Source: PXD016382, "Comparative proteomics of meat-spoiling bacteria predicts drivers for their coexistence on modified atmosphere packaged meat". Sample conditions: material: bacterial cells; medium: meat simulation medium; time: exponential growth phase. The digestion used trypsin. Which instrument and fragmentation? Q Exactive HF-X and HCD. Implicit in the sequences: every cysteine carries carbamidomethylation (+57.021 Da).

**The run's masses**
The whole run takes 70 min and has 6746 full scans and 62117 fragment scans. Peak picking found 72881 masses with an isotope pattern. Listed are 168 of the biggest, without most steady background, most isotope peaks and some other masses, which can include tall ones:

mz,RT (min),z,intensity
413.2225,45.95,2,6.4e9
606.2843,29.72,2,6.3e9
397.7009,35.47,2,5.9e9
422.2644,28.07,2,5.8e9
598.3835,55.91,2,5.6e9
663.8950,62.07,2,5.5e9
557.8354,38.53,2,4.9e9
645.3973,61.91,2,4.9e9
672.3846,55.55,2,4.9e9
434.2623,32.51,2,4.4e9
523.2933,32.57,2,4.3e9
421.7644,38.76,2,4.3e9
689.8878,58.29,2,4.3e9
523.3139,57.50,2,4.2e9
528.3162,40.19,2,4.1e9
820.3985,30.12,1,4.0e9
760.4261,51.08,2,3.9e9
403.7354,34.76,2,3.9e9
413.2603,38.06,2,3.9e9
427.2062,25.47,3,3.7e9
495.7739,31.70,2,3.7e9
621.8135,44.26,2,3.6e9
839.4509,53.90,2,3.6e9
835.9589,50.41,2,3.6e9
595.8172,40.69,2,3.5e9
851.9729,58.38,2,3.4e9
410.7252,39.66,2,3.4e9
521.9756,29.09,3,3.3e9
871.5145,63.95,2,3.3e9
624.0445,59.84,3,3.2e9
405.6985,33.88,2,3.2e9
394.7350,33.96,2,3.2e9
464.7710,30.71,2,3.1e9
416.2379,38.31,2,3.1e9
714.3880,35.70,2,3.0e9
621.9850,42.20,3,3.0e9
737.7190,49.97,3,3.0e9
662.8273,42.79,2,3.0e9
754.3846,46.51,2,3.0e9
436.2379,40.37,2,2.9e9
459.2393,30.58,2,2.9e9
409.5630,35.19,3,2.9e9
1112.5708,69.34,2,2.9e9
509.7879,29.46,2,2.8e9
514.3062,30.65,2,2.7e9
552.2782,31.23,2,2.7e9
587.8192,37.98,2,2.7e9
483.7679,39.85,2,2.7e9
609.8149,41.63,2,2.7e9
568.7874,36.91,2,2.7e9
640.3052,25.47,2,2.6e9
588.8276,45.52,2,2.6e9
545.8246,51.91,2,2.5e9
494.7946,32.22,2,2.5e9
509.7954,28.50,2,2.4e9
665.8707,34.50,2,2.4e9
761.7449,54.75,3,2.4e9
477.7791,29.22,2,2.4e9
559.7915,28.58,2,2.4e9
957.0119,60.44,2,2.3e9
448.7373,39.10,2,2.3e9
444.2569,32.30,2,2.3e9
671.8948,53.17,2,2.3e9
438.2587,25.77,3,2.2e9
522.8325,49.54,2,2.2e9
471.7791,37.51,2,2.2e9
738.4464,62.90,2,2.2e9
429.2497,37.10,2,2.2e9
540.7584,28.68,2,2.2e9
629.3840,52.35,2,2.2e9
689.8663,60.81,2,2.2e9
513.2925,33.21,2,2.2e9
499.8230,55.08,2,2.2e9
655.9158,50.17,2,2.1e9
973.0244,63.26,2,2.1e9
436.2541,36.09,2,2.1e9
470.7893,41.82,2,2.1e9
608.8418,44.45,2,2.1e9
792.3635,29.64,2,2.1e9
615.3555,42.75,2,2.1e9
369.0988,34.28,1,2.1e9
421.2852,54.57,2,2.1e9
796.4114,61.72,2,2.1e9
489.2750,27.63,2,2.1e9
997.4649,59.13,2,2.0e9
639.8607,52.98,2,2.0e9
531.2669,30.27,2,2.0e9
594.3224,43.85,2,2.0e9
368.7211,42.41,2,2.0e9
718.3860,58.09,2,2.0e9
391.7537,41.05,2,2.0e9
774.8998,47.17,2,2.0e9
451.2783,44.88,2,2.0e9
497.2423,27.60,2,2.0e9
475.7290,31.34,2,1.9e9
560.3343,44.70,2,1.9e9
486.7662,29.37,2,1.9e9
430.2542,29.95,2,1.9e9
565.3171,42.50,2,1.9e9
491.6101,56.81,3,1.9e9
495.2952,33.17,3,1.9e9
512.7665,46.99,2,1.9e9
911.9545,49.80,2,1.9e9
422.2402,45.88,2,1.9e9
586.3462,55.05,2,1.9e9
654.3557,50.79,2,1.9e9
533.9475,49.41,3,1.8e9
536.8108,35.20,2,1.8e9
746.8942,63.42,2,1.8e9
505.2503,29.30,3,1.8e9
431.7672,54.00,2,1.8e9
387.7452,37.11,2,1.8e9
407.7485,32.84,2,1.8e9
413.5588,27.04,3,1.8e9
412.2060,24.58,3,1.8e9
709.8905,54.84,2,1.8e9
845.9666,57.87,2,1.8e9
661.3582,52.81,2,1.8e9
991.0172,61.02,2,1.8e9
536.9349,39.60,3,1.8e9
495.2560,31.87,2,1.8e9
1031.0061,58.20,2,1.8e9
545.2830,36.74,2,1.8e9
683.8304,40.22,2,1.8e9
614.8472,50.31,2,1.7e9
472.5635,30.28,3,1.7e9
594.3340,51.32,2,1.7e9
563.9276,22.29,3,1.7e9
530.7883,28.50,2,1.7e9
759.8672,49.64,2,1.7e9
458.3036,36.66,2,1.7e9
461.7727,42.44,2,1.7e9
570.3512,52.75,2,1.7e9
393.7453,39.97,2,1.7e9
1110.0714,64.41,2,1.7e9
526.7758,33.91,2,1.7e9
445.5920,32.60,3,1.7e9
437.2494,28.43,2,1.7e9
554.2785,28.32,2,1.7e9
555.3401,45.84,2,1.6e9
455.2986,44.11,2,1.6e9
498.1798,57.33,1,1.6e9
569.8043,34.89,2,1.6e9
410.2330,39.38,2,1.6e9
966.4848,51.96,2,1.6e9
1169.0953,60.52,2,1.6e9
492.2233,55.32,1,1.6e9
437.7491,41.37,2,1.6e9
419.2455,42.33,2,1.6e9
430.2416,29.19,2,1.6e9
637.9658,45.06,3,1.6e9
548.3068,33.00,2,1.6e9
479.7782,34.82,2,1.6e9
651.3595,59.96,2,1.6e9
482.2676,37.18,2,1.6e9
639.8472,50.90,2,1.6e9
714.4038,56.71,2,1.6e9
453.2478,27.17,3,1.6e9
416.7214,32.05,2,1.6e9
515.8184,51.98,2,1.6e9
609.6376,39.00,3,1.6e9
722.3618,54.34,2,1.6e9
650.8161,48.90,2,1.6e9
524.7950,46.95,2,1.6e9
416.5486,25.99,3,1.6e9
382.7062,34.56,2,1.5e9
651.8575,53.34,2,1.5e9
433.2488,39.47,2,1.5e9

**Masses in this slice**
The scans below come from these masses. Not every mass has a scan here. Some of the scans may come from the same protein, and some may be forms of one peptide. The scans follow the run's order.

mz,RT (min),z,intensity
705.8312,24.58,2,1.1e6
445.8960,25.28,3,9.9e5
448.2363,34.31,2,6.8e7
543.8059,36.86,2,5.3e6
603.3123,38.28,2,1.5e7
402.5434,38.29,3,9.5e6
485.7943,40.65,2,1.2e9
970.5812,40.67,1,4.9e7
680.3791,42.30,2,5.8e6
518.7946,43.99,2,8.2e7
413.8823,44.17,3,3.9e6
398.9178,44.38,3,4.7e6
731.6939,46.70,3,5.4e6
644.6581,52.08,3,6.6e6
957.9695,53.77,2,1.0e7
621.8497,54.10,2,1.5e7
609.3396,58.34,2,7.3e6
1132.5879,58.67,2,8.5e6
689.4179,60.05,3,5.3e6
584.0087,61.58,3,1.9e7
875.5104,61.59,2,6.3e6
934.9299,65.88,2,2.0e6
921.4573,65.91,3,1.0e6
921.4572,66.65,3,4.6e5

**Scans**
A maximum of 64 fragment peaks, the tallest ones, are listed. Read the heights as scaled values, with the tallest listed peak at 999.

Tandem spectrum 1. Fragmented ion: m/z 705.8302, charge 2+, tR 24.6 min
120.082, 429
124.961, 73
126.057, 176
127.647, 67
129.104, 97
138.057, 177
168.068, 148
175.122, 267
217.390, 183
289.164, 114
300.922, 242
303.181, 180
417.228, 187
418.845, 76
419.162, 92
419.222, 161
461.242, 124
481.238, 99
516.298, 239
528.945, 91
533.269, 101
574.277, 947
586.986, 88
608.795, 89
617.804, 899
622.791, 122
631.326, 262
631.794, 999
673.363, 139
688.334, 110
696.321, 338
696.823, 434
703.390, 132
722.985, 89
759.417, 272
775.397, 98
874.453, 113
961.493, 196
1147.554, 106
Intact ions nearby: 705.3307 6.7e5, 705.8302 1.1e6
Interpretation: unidentified

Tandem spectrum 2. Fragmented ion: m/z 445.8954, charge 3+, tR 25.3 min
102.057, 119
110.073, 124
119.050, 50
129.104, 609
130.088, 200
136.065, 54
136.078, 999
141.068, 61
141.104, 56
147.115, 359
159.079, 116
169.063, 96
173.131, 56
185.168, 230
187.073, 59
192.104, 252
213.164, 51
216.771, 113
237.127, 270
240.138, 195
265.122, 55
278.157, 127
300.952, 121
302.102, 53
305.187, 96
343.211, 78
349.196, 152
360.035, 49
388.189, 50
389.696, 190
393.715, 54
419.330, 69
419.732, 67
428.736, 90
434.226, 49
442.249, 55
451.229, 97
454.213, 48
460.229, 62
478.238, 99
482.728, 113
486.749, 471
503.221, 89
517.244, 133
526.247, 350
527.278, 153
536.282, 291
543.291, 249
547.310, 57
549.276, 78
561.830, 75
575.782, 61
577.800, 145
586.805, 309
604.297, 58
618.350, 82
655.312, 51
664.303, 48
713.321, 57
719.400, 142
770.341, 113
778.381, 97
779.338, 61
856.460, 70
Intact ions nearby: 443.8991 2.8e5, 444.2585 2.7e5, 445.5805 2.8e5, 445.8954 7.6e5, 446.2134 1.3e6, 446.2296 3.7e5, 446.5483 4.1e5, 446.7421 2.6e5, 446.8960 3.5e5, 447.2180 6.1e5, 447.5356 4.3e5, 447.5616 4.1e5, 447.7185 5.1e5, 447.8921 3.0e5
Interpretation: YTGSAHTAIEGTK
Match confidence: secure
From: ATP-dependent helicase (CKN69_03525, A0A7Z8CZW1)
Labelled peaks: 147.115 y1, 305.187 y3, 434.226 y4, 547.310 y5, 618.350 y6, 719.400 y7, 856.460 y8, 428.736 y8(2+), 536.282 y11(2+), 586.805 y12(2+), 265.122 b2, 129.104 y1-18, 130.088 y1-17, 419.732 y8-18(2+), 527.278 y11-18(2+), 577.800 y12-18(2+), 237.127 a2, 102.057 E immonium, 110.073 H immonium, 136.078 Y immonium

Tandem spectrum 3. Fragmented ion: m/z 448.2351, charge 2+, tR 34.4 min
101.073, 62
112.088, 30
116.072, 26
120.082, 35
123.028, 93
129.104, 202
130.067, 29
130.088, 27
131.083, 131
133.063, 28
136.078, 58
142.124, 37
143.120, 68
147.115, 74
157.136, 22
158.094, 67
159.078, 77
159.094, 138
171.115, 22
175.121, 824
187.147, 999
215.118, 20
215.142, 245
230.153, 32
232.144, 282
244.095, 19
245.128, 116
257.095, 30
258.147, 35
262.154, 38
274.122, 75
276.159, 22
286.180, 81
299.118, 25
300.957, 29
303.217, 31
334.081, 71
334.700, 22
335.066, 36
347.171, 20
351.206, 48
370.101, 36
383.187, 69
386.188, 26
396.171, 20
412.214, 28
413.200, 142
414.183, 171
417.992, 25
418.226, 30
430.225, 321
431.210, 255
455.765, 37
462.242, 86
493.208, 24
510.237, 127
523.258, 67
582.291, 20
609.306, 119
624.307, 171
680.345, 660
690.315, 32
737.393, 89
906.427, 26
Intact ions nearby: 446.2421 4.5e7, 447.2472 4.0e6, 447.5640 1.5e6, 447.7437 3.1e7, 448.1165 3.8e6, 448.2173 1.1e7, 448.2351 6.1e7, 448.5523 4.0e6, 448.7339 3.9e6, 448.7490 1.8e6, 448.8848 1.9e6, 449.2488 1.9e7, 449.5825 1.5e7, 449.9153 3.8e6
Interpretation: SAITGDGFK
Match confidence: probable
From: Cold-shock protein CspD (cspD, A0AAW8R8B2)
Labelled peaks: 147.115 y1, 351.206 y3, 523.258 y5, 624.307 y6, 737.393 y7, 159.078 b2, 129.104 y1-18, 130.088 y1-17, 131.083 a2, 120.082 F immonium

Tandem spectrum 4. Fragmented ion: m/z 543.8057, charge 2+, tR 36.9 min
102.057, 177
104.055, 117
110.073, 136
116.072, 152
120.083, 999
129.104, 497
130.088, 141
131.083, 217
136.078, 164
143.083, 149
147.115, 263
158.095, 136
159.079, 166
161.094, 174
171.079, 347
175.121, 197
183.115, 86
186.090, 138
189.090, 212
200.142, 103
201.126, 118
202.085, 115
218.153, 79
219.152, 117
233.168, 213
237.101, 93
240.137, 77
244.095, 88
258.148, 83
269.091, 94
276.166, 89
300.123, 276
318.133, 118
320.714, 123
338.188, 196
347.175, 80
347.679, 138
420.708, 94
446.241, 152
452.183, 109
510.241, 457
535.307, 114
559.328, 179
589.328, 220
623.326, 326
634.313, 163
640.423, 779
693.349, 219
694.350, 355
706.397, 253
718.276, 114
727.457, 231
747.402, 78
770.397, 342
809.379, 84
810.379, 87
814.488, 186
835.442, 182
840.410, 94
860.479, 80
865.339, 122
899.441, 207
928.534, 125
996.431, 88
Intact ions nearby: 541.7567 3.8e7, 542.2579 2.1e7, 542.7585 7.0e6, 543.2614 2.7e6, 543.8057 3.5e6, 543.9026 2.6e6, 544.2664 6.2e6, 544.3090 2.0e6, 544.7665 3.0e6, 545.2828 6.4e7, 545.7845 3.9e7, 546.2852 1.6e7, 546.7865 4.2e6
Interpretation: SANSSPAAIIR
Match confidence: secure
From: RpiR family transcriptional regulator (CKN69_05710, A0A7Z8D0W2)
Labelled peaks: 175.121 y1, 640.423 y6, 320.714 y6(2+), 727.457 y7, 814.488 y8, 928.534 y9, 159.079 b2, 158.095 y1-17, 131.083 a2

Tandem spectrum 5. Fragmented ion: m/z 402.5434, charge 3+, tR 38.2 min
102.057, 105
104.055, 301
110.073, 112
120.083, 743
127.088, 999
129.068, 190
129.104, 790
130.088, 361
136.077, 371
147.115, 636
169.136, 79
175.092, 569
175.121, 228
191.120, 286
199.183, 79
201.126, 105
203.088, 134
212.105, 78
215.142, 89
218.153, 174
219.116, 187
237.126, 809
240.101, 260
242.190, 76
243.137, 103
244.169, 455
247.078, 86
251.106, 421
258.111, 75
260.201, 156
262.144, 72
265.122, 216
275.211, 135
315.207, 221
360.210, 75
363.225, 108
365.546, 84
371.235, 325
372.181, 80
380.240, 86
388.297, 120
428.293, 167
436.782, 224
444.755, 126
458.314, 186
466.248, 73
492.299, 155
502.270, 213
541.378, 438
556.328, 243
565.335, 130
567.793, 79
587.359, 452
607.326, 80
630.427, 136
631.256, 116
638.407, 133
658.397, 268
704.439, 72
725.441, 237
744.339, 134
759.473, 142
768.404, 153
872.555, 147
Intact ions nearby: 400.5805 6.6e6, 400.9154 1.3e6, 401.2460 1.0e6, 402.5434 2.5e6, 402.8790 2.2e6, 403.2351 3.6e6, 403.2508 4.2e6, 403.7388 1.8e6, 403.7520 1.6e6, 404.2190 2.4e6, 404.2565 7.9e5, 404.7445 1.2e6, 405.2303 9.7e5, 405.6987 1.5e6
Interpretation: AMDYSHQLLK
Match confidence: secure
From: 16S rRNA (Cytosine(1402)-N(4))-methyltransferase (mraW, A0A5F0MH41)
Labelled peaks: 147.115 y1, 260.201 y2, 638.407 y5, 725.441 y6, 363.225 y6(2+), 444.755 y7(2+), 502.270 y8(2+), 567.793 y9(2+), 203.088 b2, 129.104 y1-18, 130.088 y1-17, 242.190 y2-18, 175.092 a2, 466.248 internal-SHQL, 492.299 internal-HQLL, 104.055 M immonium, 110.073 H immonium, 136.077 Y immonium
Further peaks fit a co-eluting peptide: TYIIAPK, 2+, precursor 403.25. Ions: 244.169 y2, 265.122 b2, 315.207 y3, 428.293 y4, 541.378 y5, 704.439 y6

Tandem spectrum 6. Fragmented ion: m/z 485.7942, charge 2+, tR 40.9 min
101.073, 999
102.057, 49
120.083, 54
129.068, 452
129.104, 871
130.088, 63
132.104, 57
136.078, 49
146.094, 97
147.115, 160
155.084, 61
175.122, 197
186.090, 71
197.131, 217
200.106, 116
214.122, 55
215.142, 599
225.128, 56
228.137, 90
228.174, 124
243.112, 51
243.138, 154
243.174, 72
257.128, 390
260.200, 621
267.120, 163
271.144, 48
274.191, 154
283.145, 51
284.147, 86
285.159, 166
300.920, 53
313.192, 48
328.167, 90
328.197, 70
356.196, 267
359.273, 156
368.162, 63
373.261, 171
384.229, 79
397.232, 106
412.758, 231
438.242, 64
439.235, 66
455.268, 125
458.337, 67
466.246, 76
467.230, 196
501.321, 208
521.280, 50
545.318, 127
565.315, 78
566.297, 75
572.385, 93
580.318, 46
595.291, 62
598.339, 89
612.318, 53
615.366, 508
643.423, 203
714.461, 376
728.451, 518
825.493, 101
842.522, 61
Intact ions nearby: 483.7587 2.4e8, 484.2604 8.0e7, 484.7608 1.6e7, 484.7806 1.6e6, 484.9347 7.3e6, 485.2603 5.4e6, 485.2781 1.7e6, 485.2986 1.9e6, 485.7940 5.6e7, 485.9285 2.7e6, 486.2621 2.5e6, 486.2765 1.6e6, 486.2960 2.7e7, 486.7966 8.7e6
Interpretation: GAQAANVVKL
Match confidence: secure
From: Cold-shock protein CspD (cspD, A0AAW8R8B2)
Labelled peaks: 132.104 y1, 260.200 y2, 359.273 y3, 458.337 y4, 572.385 y5, 643.423 y6, 714.461 y7, 842.522 y8, 129.068 b2, 257.128 b3, 328.167 b4, 612.318 b7, 243.174 y2-17, 825.493 y8-17, 595.291 b7-17, 101.073 a2, 271.144 internal-AQA, 285.159 internal-ANV, 313.192 internal-NVV, 356.196 internal-AANV, 384.229 internal-ANVV

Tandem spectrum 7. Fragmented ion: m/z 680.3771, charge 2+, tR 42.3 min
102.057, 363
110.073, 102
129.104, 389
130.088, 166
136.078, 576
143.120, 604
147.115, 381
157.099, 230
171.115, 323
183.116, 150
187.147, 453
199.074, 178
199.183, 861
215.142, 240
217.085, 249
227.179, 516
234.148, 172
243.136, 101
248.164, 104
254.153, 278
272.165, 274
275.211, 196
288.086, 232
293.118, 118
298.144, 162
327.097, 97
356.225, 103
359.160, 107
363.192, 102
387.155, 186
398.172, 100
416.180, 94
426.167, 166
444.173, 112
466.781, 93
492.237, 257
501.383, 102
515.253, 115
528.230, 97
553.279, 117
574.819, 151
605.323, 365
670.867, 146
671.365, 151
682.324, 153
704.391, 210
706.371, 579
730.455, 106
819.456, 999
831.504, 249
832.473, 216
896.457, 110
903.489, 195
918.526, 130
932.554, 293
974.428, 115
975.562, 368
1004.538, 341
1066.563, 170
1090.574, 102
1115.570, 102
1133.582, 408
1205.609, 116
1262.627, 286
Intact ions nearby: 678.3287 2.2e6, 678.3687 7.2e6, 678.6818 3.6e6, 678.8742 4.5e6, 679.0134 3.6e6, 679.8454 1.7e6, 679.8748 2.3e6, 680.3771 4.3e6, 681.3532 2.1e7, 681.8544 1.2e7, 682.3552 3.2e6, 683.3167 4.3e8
Interpretation: LLETAQVEEVTK
Match confidence: probable
From: RpiR family transcriptional regulator (CKN69_05710, A0A7Z8D0W2)
Labelled peaks: 147.115 y1, 248.164 y2, 605.323 y5, 704.391 y6, 903.489 y8, 1004.538 y9, 1133.582 y10, 227.179 b2, 356.225 b3, 129.104 y1-18, 130.088 y1-17, 1115.570 y10-18, 199.183 a2, 102.057 E immonium

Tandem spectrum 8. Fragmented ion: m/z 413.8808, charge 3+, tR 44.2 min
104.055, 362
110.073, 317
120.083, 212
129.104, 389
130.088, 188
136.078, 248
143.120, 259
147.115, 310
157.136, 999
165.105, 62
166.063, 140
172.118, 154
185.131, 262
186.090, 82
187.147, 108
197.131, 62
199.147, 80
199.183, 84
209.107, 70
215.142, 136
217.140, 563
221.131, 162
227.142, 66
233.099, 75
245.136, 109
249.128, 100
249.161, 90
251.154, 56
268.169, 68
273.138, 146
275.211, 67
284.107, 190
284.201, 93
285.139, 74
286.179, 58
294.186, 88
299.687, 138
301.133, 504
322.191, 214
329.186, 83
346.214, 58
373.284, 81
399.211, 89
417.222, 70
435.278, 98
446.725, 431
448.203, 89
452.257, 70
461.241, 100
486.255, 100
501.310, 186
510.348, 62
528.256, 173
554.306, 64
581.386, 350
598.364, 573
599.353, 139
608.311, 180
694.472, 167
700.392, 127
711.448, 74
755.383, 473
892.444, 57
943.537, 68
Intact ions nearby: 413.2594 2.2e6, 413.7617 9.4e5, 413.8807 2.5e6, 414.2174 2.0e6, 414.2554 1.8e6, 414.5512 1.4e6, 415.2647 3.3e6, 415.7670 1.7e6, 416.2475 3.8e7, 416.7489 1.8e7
Interpretation: AIYHFFDQAK
Match confidence: secure
From: Prephenate dehydrogenase (CKN69_05000, A0A7Z8D0A8)
Labelled peaks: 147.115 y1, 346.214 y3, 461.241 y4, 608.311 y5, 755.383 y6, 892.444 y7, 446.725 y7(2+), 528.256 y8(2+), 185.131 b2, 129.104 y1-18, 130.088 y1-17, 329.186 y3-17, 157.136 a2, 448.203 internal-YHF, 110.073 H immonium, 120.083 F immonium, 136.078 Y immonium
Further peaks fit a co-eluting peptide: IALTMLPPEKK, 3+, precursor 414.26. Ions: 275.211 y2, 501.310 y4, 598.364 y5, 711.448 y6, 943.537 y8

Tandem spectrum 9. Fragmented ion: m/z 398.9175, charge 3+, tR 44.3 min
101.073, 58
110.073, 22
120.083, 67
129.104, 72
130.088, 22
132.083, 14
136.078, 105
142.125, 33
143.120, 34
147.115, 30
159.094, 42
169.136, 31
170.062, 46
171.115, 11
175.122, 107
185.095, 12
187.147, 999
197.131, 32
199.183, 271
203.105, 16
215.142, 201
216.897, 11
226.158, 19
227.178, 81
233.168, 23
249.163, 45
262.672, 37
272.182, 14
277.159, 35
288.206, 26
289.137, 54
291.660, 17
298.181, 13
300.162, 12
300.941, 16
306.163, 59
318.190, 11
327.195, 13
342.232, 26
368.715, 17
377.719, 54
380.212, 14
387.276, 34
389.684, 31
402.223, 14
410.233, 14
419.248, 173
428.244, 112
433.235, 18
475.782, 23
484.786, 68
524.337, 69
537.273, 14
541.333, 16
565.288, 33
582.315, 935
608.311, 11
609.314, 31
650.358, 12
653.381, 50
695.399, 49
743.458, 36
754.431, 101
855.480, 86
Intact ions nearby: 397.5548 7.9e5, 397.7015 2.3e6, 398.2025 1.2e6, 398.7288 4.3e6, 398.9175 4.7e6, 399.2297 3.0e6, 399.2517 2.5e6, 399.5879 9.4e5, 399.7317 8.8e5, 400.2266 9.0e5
Interpretation: LLLTTEHVLR
Match confidence: secure
From: RpiR family transcriptional regulator (CKN69_05710, A0A7Z8D0W2)
Labelled peaks: 175.122 y1, 288.206 y2, 387.276 y3, 524.337 y4, 262.672 y4(2+), 653.381 y5, 327.195 y5(2+), 754.431 y6, 377.719 y6(2+), 855.480 y7, 428.244 y7(2+), 484.786 y8(2+), 541.333 y9(2+), 227.178 b2, 318.190 y5-18(2+), 368.715 y6-18(2+), 475.782 y8-18(2+), 199.183 a2, 110.073 H immonium

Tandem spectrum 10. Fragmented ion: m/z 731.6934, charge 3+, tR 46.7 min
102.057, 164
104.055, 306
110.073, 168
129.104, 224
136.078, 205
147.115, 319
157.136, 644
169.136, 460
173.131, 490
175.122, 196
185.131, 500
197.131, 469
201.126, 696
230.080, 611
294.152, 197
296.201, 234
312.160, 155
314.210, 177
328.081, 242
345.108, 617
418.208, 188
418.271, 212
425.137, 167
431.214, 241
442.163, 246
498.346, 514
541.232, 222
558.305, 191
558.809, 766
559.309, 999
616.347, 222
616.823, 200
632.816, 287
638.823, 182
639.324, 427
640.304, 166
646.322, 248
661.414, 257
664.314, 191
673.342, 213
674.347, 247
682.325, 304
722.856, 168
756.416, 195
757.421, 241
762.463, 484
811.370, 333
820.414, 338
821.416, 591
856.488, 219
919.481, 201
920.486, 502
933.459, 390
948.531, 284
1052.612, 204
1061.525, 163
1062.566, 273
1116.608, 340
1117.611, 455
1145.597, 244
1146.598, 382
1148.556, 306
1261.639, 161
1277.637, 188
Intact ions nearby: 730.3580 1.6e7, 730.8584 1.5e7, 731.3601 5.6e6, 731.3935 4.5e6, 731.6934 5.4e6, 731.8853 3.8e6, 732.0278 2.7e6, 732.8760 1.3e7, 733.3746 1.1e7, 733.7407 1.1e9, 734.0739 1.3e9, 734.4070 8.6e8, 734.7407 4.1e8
Interpretation: none found

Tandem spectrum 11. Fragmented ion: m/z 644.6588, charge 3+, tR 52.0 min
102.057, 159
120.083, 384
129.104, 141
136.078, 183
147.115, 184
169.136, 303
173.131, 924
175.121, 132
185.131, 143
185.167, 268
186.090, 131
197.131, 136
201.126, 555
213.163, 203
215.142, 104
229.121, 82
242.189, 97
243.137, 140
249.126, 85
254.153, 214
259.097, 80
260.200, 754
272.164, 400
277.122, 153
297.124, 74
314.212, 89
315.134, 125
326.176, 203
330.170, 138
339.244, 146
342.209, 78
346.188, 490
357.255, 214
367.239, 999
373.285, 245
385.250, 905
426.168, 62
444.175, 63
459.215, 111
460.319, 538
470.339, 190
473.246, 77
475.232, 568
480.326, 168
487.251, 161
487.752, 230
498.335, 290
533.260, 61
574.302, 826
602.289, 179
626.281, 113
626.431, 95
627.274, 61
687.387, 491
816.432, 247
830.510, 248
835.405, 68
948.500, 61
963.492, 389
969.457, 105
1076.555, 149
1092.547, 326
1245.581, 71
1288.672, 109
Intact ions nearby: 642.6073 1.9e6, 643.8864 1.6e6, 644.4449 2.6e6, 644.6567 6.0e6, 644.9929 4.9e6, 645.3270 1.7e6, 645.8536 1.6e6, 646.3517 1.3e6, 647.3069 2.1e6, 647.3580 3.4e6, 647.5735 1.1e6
Interpretation: TLDEGQPVEFEIVEGNR
Match confidence: secure
From: Cold-shock protein (RAK27_15985, A0AAW9K8N3)
Labelled peaks: 175.121 y1, 346.188 y3, 475.232 y4, 574.302 y5, 687.387 y6, 816.432 y7, 1092.547 y9, 1288.672 y11, 215.142 b2, 330.170 b3, 459.215 b4, 969.457 b9, 1245.581 b11, 473.246 y8-18(2+), 197.131 b2-18, 626.281 b6-18, 627.274 b6-17, 297.124 internal-EGQ-18, 315.134 internal-EGQ, 326.176 internal-PVE, 342.209 internal-EIV, 602.289 internal-PVEFE, 102.057 E immonium, 120.083 F immonium

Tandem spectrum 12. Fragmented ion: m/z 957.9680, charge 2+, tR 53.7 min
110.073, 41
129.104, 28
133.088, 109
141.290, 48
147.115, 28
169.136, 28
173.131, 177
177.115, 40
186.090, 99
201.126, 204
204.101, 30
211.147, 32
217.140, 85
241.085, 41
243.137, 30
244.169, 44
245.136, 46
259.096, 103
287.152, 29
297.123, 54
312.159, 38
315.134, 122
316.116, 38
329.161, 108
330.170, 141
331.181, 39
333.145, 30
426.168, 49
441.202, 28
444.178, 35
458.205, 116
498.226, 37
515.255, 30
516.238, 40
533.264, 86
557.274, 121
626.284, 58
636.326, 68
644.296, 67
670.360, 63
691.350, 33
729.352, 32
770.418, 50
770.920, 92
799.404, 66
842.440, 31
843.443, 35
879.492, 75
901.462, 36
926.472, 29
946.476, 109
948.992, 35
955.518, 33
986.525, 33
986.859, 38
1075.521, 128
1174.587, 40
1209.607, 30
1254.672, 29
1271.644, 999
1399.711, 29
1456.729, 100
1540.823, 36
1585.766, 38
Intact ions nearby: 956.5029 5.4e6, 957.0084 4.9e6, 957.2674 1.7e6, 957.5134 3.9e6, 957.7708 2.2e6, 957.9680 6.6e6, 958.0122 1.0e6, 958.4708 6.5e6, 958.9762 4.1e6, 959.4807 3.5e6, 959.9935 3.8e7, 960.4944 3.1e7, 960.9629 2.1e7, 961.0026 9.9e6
Against scan 11, the neutral mass is about 17.03 Da lighter. Shared peaks include scan 11's b3. Shifted by that mass: that scan's y3 to 329.161, y4 to 458.205, y5 to 557.274, y6 to 670.360, y7 to 799.404.
Interpretation: TLDEGQPVEFEIVEGN(-17.03)R
Match confidence: favoured
From: Cold-shock protein (RAK27_15985, A0AAW9K8N3), if the peptide is right
Labelled peaks: 329.161 y3, 458.205 y4, 557.274 y5, 670.360 y6, 799.404 y7, 946.476 y8, 1075.521 y9, 1174.587 y10, 1271.644 y11, 636.326 y11(2+), 1399.711 y12, 1456.729 y13, 1585.766 y14, 330.170 b3, 516.238 b5, 644.296 b6, 691.350 y12-18(2+), 312.159 b3-18, 441.202 b4-18, 498.226 b5-18, 626.284 b6-18, 186.090 internal-GQ, 243.137 internal-EI, 297.123 internal-EGQ-18, 315.134 internal-EGQ

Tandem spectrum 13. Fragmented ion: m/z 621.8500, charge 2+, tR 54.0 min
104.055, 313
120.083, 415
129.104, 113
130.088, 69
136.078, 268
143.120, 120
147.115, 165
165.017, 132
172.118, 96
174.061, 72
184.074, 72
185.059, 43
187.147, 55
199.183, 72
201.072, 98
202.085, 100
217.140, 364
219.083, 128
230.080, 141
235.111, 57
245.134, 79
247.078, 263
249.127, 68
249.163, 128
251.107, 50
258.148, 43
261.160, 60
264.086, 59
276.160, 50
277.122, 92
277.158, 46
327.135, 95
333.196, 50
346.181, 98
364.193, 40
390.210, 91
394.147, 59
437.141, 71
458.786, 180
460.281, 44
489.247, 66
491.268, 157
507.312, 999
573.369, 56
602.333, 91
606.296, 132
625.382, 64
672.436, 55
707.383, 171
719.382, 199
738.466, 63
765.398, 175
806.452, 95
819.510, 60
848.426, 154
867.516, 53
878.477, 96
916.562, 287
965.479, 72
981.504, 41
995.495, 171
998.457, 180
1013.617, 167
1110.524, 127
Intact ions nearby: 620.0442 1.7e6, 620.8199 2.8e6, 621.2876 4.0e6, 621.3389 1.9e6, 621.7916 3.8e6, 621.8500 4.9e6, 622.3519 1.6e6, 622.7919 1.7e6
Interpretation: NDPPFVIAIEK
Match confidence: secure
From: 16S rRNA (Cytosine(1402)-N(4))-methyltransferase (mraW, A0A5F0MH41)
Labelled peaks: 147.115 y1, 276.160 y2, 460.281 y4, 573.369 y5, 672.436 y6, 819.510 y7, 916.562 y8, 458.786 y8(2+), 1013.617 y9, 507.312 y9(2+), 230.080 b2, 327.135 b3, 129.104 y1-18, 130.088 y1-17, 258.148 y2-18, 765.398 b7-18, 202.085 a2, 625.382 internal-PPFVIA, 120.083 F immonium
Further peaks fit a co-eluting peptide: MDFEIDTGWK, 2+, precursor 621.29. Ions: 247.078 b2, 333.196 y2, 394.147 b3, 491.268 y4, 606.296 y5, 719.382 y6, 848.426 y7, 995.495 y8, 1110.524 y9

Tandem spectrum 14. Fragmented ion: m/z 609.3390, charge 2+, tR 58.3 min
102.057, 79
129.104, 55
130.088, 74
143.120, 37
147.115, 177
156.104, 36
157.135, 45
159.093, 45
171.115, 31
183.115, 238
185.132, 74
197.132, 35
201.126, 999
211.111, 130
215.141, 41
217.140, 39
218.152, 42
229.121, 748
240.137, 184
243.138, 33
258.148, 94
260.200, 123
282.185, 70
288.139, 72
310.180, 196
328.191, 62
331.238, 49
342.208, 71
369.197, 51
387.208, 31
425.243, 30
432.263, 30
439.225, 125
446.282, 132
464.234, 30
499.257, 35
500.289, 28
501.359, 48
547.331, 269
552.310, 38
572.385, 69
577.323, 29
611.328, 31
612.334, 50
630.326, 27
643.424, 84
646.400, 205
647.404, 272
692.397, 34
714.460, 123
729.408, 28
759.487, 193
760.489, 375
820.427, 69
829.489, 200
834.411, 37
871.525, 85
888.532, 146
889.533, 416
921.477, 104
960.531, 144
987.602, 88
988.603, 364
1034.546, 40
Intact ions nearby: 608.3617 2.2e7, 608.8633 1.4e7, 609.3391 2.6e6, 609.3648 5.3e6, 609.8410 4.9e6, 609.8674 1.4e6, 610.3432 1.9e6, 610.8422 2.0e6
Interpretation: GSIMDAAAGLLAK
Match confidence: secure
From: Prephenate dehydrogenase (CKN69_05000, A0A7Z8D0A8)
Labelled peaks: 147.115 y1, 218.152 y2, 331.238 y3, 572.385 y6, 643.424 y7, 714.460 y8, 829.489 y9, 960.531 y10, 258.148 b3, 129.104 y1-18, 130.088 y1-17, 201.126 y2-17, 240.137 b3-18
Further peaks fit a co-eluting peptide: EVVELVTWIK, 2+, precursor 608.36. Ions: 229.121 b2, 260.200 y2, 328.191 b3, 446.282 y3, 547.331 y4, 646.400 y5, 759.487 y6, 888.532 y7, 987.602 y8

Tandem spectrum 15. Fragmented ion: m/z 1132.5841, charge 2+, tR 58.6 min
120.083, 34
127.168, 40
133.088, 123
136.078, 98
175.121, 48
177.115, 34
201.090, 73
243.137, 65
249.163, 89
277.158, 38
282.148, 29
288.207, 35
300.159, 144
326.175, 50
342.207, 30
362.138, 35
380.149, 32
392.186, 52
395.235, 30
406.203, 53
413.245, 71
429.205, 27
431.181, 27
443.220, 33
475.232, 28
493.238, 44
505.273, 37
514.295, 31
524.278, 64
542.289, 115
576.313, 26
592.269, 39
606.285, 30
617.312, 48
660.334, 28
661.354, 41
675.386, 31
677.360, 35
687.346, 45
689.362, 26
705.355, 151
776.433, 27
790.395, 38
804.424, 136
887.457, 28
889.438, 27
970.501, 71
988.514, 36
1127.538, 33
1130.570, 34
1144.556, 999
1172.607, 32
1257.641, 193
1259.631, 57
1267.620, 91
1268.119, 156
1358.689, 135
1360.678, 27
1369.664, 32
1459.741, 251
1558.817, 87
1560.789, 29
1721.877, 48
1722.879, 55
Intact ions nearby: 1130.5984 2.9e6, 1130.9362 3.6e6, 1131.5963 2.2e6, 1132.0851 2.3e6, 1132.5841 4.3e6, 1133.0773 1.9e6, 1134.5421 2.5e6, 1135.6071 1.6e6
Interpretation: EAVLEYVTTLPQEECNVLR picked at isotope +1
Match confidence: secure
From: 16S rRNA (Cytosine(1402)-N(4))-methyltransferase (mraW, A0A5F0MH41)
Labelled peaks: 175.121 y1, 288.207 y2, 661.354 y5, 790.395 y6, 1144.556 y9, 1257.641 y10, 1358.689 y11, 1459.741 y12, 1558.817 y13, 1721.877 y14, 201.090 b2, 300.159 b3, 413.245 b4, 542.289 b5, 705.355 b6, 804.424 b7, 1127.538 y9-17, 282.148 b3-18, 395.235 b4-18, 524.278 b5-18, 687.346 b6-18, 887.457 b8-18, 988.514 b9-18, 514.295 a5, 677.360 a6, 776.433 a7, 243.137 internal-LE, 342.207 internal-VLE, 392.186 internal-EYV, 406.203 internal-LEY, 493.238 internal-EYVT, 505.273 internal-VLEY, 136.078 Y immonium, 1722.879 y14 M+1

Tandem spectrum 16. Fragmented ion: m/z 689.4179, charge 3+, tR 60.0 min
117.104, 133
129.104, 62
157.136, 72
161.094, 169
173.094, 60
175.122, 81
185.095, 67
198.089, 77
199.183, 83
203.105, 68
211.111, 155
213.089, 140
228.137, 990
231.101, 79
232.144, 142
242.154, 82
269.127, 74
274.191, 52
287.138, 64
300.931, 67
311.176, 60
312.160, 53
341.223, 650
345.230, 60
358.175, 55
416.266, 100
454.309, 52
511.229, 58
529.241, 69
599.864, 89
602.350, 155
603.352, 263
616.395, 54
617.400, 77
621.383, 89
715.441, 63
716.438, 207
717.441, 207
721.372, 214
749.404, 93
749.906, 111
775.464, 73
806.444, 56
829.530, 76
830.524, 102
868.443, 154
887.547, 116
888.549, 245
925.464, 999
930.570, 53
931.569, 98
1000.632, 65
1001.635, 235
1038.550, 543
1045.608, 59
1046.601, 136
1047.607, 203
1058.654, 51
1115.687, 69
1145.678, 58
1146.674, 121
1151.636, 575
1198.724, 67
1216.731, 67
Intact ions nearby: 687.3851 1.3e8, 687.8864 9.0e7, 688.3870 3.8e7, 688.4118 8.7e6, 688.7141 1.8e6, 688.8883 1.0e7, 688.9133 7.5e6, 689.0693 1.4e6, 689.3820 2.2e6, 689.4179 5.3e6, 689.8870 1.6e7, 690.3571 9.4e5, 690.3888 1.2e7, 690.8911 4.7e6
Interpretation: unidentified

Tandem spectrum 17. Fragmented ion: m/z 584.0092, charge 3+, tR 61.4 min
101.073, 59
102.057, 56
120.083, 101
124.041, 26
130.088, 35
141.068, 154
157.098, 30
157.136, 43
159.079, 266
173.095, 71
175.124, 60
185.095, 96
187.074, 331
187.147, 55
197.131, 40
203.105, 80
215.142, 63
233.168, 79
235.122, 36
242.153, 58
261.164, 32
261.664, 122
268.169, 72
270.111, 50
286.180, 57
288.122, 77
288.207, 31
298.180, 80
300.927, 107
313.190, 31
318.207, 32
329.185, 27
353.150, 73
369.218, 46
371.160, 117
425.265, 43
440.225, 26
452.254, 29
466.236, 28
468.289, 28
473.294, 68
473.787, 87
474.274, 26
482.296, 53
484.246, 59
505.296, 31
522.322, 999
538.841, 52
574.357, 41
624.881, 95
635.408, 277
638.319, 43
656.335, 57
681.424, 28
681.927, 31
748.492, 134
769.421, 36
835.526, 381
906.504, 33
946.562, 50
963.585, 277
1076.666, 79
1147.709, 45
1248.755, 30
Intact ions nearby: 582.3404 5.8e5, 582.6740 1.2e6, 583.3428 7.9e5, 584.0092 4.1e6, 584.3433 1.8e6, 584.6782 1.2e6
Interpretation: GETTLTAIQSLLPHLR
Match confidence: secure
From: 16S rRNA (Cytosine(1402)-N(4))-methyltransferase (mraW, A0A5F0MH41)
Labelled peaks: 288.207 y2, 425.265 y3, 522.322 y4, 261.664 y4(2+), 635.408 y5, 318.207 y5(2+), 748.492 y6, 835.526 y7, 963.585 y8, 482.296 y8(2+), 1076.666 y9, 538.841 y9(2+), 1147.709 y10, 574.357 y10(2+), 1248.755 y11, 624.881 y11(2+), 681.424 y12(2+), 187.074 b2, 288.122 b3, 505.296 y4-17, 946.562 y8-17, 473.294 y8-18(2+), 473.787 y8-17(2+), 270.111 b3-18, 371.160 b4-18, 484.246 b5-18, 656.335 b7-18, 769.421 b8-18, 159.079 a2, 173.095 internal-TA, 185.095 internal-TT-18, 187.147 internal-TL-28, 197.131 internal-TL-18, 203.105 internal-TT, 215.142 internal-TL, 235.122 internal-PH, 242.153 internal-IQ, 268.169 internal-LTA-18, 286.180 internal-LTA, 313.190 internal-AIQ, 329.185 internal-IQS, 101.073 Q immonium, 102.057 E immonium, 681.927 y12(2+) M+1

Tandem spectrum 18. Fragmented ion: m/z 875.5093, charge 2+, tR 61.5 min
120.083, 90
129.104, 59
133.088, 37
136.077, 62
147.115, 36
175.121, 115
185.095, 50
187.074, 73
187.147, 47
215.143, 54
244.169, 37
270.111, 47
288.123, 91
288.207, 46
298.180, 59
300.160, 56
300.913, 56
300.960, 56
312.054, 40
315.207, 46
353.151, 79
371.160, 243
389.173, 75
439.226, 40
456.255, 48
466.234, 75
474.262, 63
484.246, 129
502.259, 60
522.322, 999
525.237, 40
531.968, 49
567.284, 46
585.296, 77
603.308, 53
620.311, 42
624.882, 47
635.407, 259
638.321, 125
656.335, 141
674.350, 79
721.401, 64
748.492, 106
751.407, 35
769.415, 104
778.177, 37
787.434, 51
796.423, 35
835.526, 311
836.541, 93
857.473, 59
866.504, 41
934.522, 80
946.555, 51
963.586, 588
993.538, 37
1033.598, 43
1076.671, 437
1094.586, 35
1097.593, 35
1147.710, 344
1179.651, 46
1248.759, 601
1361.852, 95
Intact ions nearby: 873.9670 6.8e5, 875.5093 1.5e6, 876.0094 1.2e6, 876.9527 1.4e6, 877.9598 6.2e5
The same neutral mass as scan 17, at another charge and at about the same time. The peaks in common include scan 17's y5, y6, y7, y8, y9, y10, y11 and y11(2+).
Interpretation: GETTLTAIQSLLPHLR
Match confidence: secure
From: 16S rRNA (Cytosine(1402)-N(4))-methyltransferase (mraW, A0A5F0MH41)
Labelled peaks: 175.121 y1, 288.207 y2, 522.322 y4, 635.407 y5, 748.492 y6, 835.526 y7, 963.586 y8, 1076.671 y9, 1147.710 y10, 1248.759 y11, 624.882 y11(2+), 1361.852 y12, 187.074 b2, 288.123 b3, 389.173 b4, 502.259 b5, 603.308 b6, 674.350 b7, 787.434 b8, 946.555 y8-17, 270.111 b3-18, 371.160 b4-18, 484.246 b5-18, 585.296 b6-18, 656.335 b7-18, 769.415 b8-18, 1097.593 b11-18, 474.262 a5, 866.504 p-18(2+), 187.147 internal-TL-28, 215.143 internal-TL

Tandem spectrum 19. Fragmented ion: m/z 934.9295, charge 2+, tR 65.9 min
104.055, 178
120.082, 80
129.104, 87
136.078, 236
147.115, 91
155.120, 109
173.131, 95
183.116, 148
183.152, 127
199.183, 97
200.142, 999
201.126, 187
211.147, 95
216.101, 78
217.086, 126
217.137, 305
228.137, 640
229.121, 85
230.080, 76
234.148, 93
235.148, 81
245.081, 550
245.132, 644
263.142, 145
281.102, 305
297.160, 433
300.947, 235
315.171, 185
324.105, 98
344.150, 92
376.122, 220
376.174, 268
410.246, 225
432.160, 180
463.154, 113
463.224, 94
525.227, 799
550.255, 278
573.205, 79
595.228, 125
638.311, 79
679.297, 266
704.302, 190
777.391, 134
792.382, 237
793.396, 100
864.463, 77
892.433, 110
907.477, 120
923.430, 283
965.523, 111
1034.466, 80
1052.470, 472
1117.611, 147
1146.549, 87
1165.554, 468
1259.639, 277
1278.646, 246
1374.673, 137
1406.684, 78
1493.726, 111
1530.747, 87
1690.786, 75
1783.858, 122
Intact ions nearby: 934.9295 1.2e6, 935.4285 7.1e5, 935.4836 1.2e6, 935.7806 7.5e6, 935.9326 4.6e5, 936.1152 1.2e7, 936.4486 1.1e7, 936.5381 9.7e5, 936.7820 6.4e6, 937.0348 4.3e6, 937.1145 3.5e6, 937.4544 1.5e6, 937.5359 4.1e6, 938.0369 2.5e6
Interpretation: DEMSQLLEMLESNDSK
Match confidence: secure
From: Prephenate dehydrogenase (CKN69_05000, A0A7Z8D0A8)
Labelled peaks: 147.115 y1, 234.148 y2, 463.224 y4, 550.255 y5, 679.297 y6, 792.382 y7, 923.430 y8, 1052.470 y9, 1165.554 y10, 1278.646 y11, 1406.684 y12, 1493.726 y13, 245.081 b2, 376.122 b3, 463.154 b4, 704.302 b6, 129.104 y1-18, 1034.466 y9-18, 573.205 b5-18, 217.086 a2, 104.055 M immonium

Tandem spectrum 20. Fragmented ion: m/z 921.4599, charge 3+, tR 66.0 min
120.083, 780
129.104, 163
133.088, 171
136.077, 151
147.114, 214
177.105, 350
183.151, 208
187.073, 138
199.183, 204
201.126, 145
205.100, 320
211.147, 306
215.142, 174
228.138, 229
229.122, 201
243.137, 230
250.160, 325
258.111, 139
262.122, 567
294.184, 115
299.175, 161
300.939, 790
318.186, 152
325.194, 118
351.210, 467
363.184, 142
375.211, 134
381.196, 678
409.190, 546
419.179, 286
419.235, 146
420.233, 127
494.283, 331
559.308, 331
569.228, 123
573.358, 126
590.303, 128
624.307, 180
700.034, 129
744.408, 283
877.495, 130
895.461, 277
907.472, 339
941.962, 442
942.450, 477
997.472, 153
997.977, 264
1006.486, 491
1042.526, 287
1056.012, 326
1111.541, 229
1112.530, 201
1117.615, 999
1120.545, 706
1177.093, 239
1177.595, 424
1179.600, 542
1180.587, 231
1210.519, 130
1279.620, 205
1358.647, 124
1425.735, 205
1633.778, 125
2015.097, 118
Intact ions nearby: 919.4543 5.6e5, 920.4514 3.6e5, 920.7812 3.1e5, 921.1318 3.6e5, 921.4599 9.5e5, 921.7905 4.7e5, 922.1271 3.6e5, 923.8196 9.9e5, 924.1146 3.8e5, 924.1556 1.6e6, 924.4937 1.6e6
Interpretation: GFGFIEVEGGEDVFVHFSAITGDGFK picked at isotope +1
Match confidence: secure
From: Cold-shock protein CspD (cspD, A0AAW8R8B2)
Labelled peaks: 147.114 y1, 294.184 y2, 351.210 y3, 624.307 y6, 895.461 y9, 1042.526 y10, 1179.600 y11, 590.303 y11(2+), 1425.735 y13, 941.962 y18(2+), 1006.486 y19(2+), 1056.012 y20(2+), 1120.545 y21(2+), 1177.093 y22(2+), 205.100 b2, 262.122 b3, 409.190 b4, 129.104 y1-18, 997.472 y19-18(2+), 997.977 y19-17(2+), 1111.541 y21-18(2+), 177.105 a2, 381.196 a4, 187.073 internal-EG, 201.126 internal-EV-28, 215.142 internal-IT, 229.122 internal-EV, 243.137 internal-IE, 318.186 internal-GFI, 419.235 internal-FSAI, 120.083 F immonium, 1177.595 y22(2+) M+1

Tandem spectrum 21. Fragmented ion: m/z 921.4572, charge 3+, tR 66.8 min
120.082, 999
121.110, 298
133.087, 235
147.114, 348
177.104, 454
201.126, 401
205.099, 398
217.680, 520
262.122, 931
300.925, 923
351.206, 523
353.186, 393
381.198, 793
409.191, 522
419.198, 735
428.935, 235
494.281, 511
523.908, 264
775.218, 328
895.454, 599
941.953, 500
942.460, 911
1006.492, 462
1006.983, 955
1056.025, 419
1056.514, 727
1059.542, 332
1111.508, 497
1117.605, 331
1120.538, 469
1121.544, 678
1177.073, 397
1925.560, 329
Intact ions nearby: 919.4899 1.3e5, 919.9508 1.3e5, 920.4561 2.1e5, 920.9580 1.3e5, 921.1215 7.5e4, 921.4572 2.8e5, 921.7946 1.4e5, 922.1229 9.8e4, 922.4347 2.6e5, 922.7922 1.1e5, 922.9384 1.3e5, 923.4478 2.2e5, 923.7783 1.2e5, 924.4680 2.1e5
Interpretation: GFGFIEVEGGEDVFVHFSAITGDGFK picked at isotope +1
Match confidence: probable
From: Cold-shock protein CspD (cspD, A0AAW8R8B2)
Labelled peaks: 147.114 y1, 351.206 y3, 895.454 y9, 941.953 y18(2+), 1006.492 y19(2+), 1056.025 y20(2+), 1120.538 y21(2+), 1177.073 y22(2+), 205.099 b2, 262.122 b3, 409.191 b4, 177.104 a2, 381.198 a4, 120.082 F immonium, 942.460 y18(2+) M+1

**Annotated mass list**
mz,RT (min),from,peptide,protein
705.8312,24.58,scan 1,not assigned,-
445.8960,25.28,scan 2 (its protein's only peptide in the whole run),YTGSAHTAIEGTK,ATP-dependent helicase (A0A7Z8CZW1) (rests on one peptide)
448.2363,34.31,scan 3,SAITGDGFK,cspD
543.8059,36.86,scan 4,SANSSPAAIIR,RpiR family transcriptional regulator (A0A7Z8D0W2)
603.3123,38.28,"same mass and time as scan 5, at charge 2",AMDYSHQLLK,mraW
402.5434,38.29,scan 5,AMDYSHQLLK,mraW
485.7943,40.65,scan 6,GAQAANVVKL,cspD
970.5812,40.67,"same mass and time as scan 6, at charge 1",GAQAANVVKL,cspD
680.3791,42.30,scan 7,LLETAQVEEVTK,RpiR family transcriptional regulator (A0A7Z8D0W2)
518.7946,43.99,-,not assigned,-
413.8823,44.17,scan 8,AIYHFFDQAK,Prephenate dehydrogenase (A0A7Z8D0A8)
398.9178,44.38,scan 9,LLLTTEHVLR,RpiR family transcriptional regulator (A0A7Z8D0W2)
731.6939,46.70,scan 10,not assigned,-
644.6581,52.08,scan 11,TLDEGQPVEFEIVEGNR,Cold-shock protein (A0AAW9K8N3)
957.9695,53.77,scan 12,TLDEGQPVEFEIVEGN(-17.03)R (uncertain),"Cold-shock protein (A0AAW9K8N3), if the peptide is right"
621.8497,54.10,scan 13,NDPPFVIAIEK,mraW
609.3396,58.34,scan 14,GSIMDAAAGLLAK,Prephenate dehydrogenase (A0A7Z8D0A8)
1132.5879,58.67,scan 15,EAVLEYVTTLPQEECNVLR picked at isotope +1,mraW
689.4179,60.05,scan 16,not assigned,-
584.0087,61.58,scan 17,GETTLTAIQSLLPHLR,mraW
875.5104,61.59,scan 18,GETTLTAIQSLLPHLR,mraW
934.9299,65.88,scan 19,DEMSQLLEMLESNDSK,Prephenate dehydrogenase (A0A7Z8D0A8)
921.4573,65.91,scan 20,GFGFIEVEGGEDVFVHFSAITGDGFK picked at isotope +1,cspD
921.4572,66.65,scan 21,GFGFIEVEGGEDVFVHFSAITGDGFK picked at isotope +1,cspD

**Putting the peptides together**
- Scans 3, 6, 20 and 21: 3 peptides of Cold-shock protein CspD (cspD, A0AAW8R8B2). These scans cover residues 14-39 and 57-66 of its 66 residues.
- Scans 4, 7 and 9: 3 peptides of RpiR family transcriptional regulator (CKN69_05710, A0A7Z8D0W2). These scans cover residues 45-55, 100-109 and 114-125 of its 281 residues.
- Scans 5, 13, 15, 17 and 18: 4 peptides of 16S rRNA (Cytosine(1402)-N(4))-methyltransferase (mraW, A0A5F0MH41). These scans cover residues 5-14, 114-129, 150-168 and 176-186 of its 187 residues.
- Scans 8, 14 and 19: 3 peptides of Prephenate dehydrogenase (CKN69_05000, A0A7Z8D0A8). These scans cover residues 102-114 and 256-281 of its 370 residues.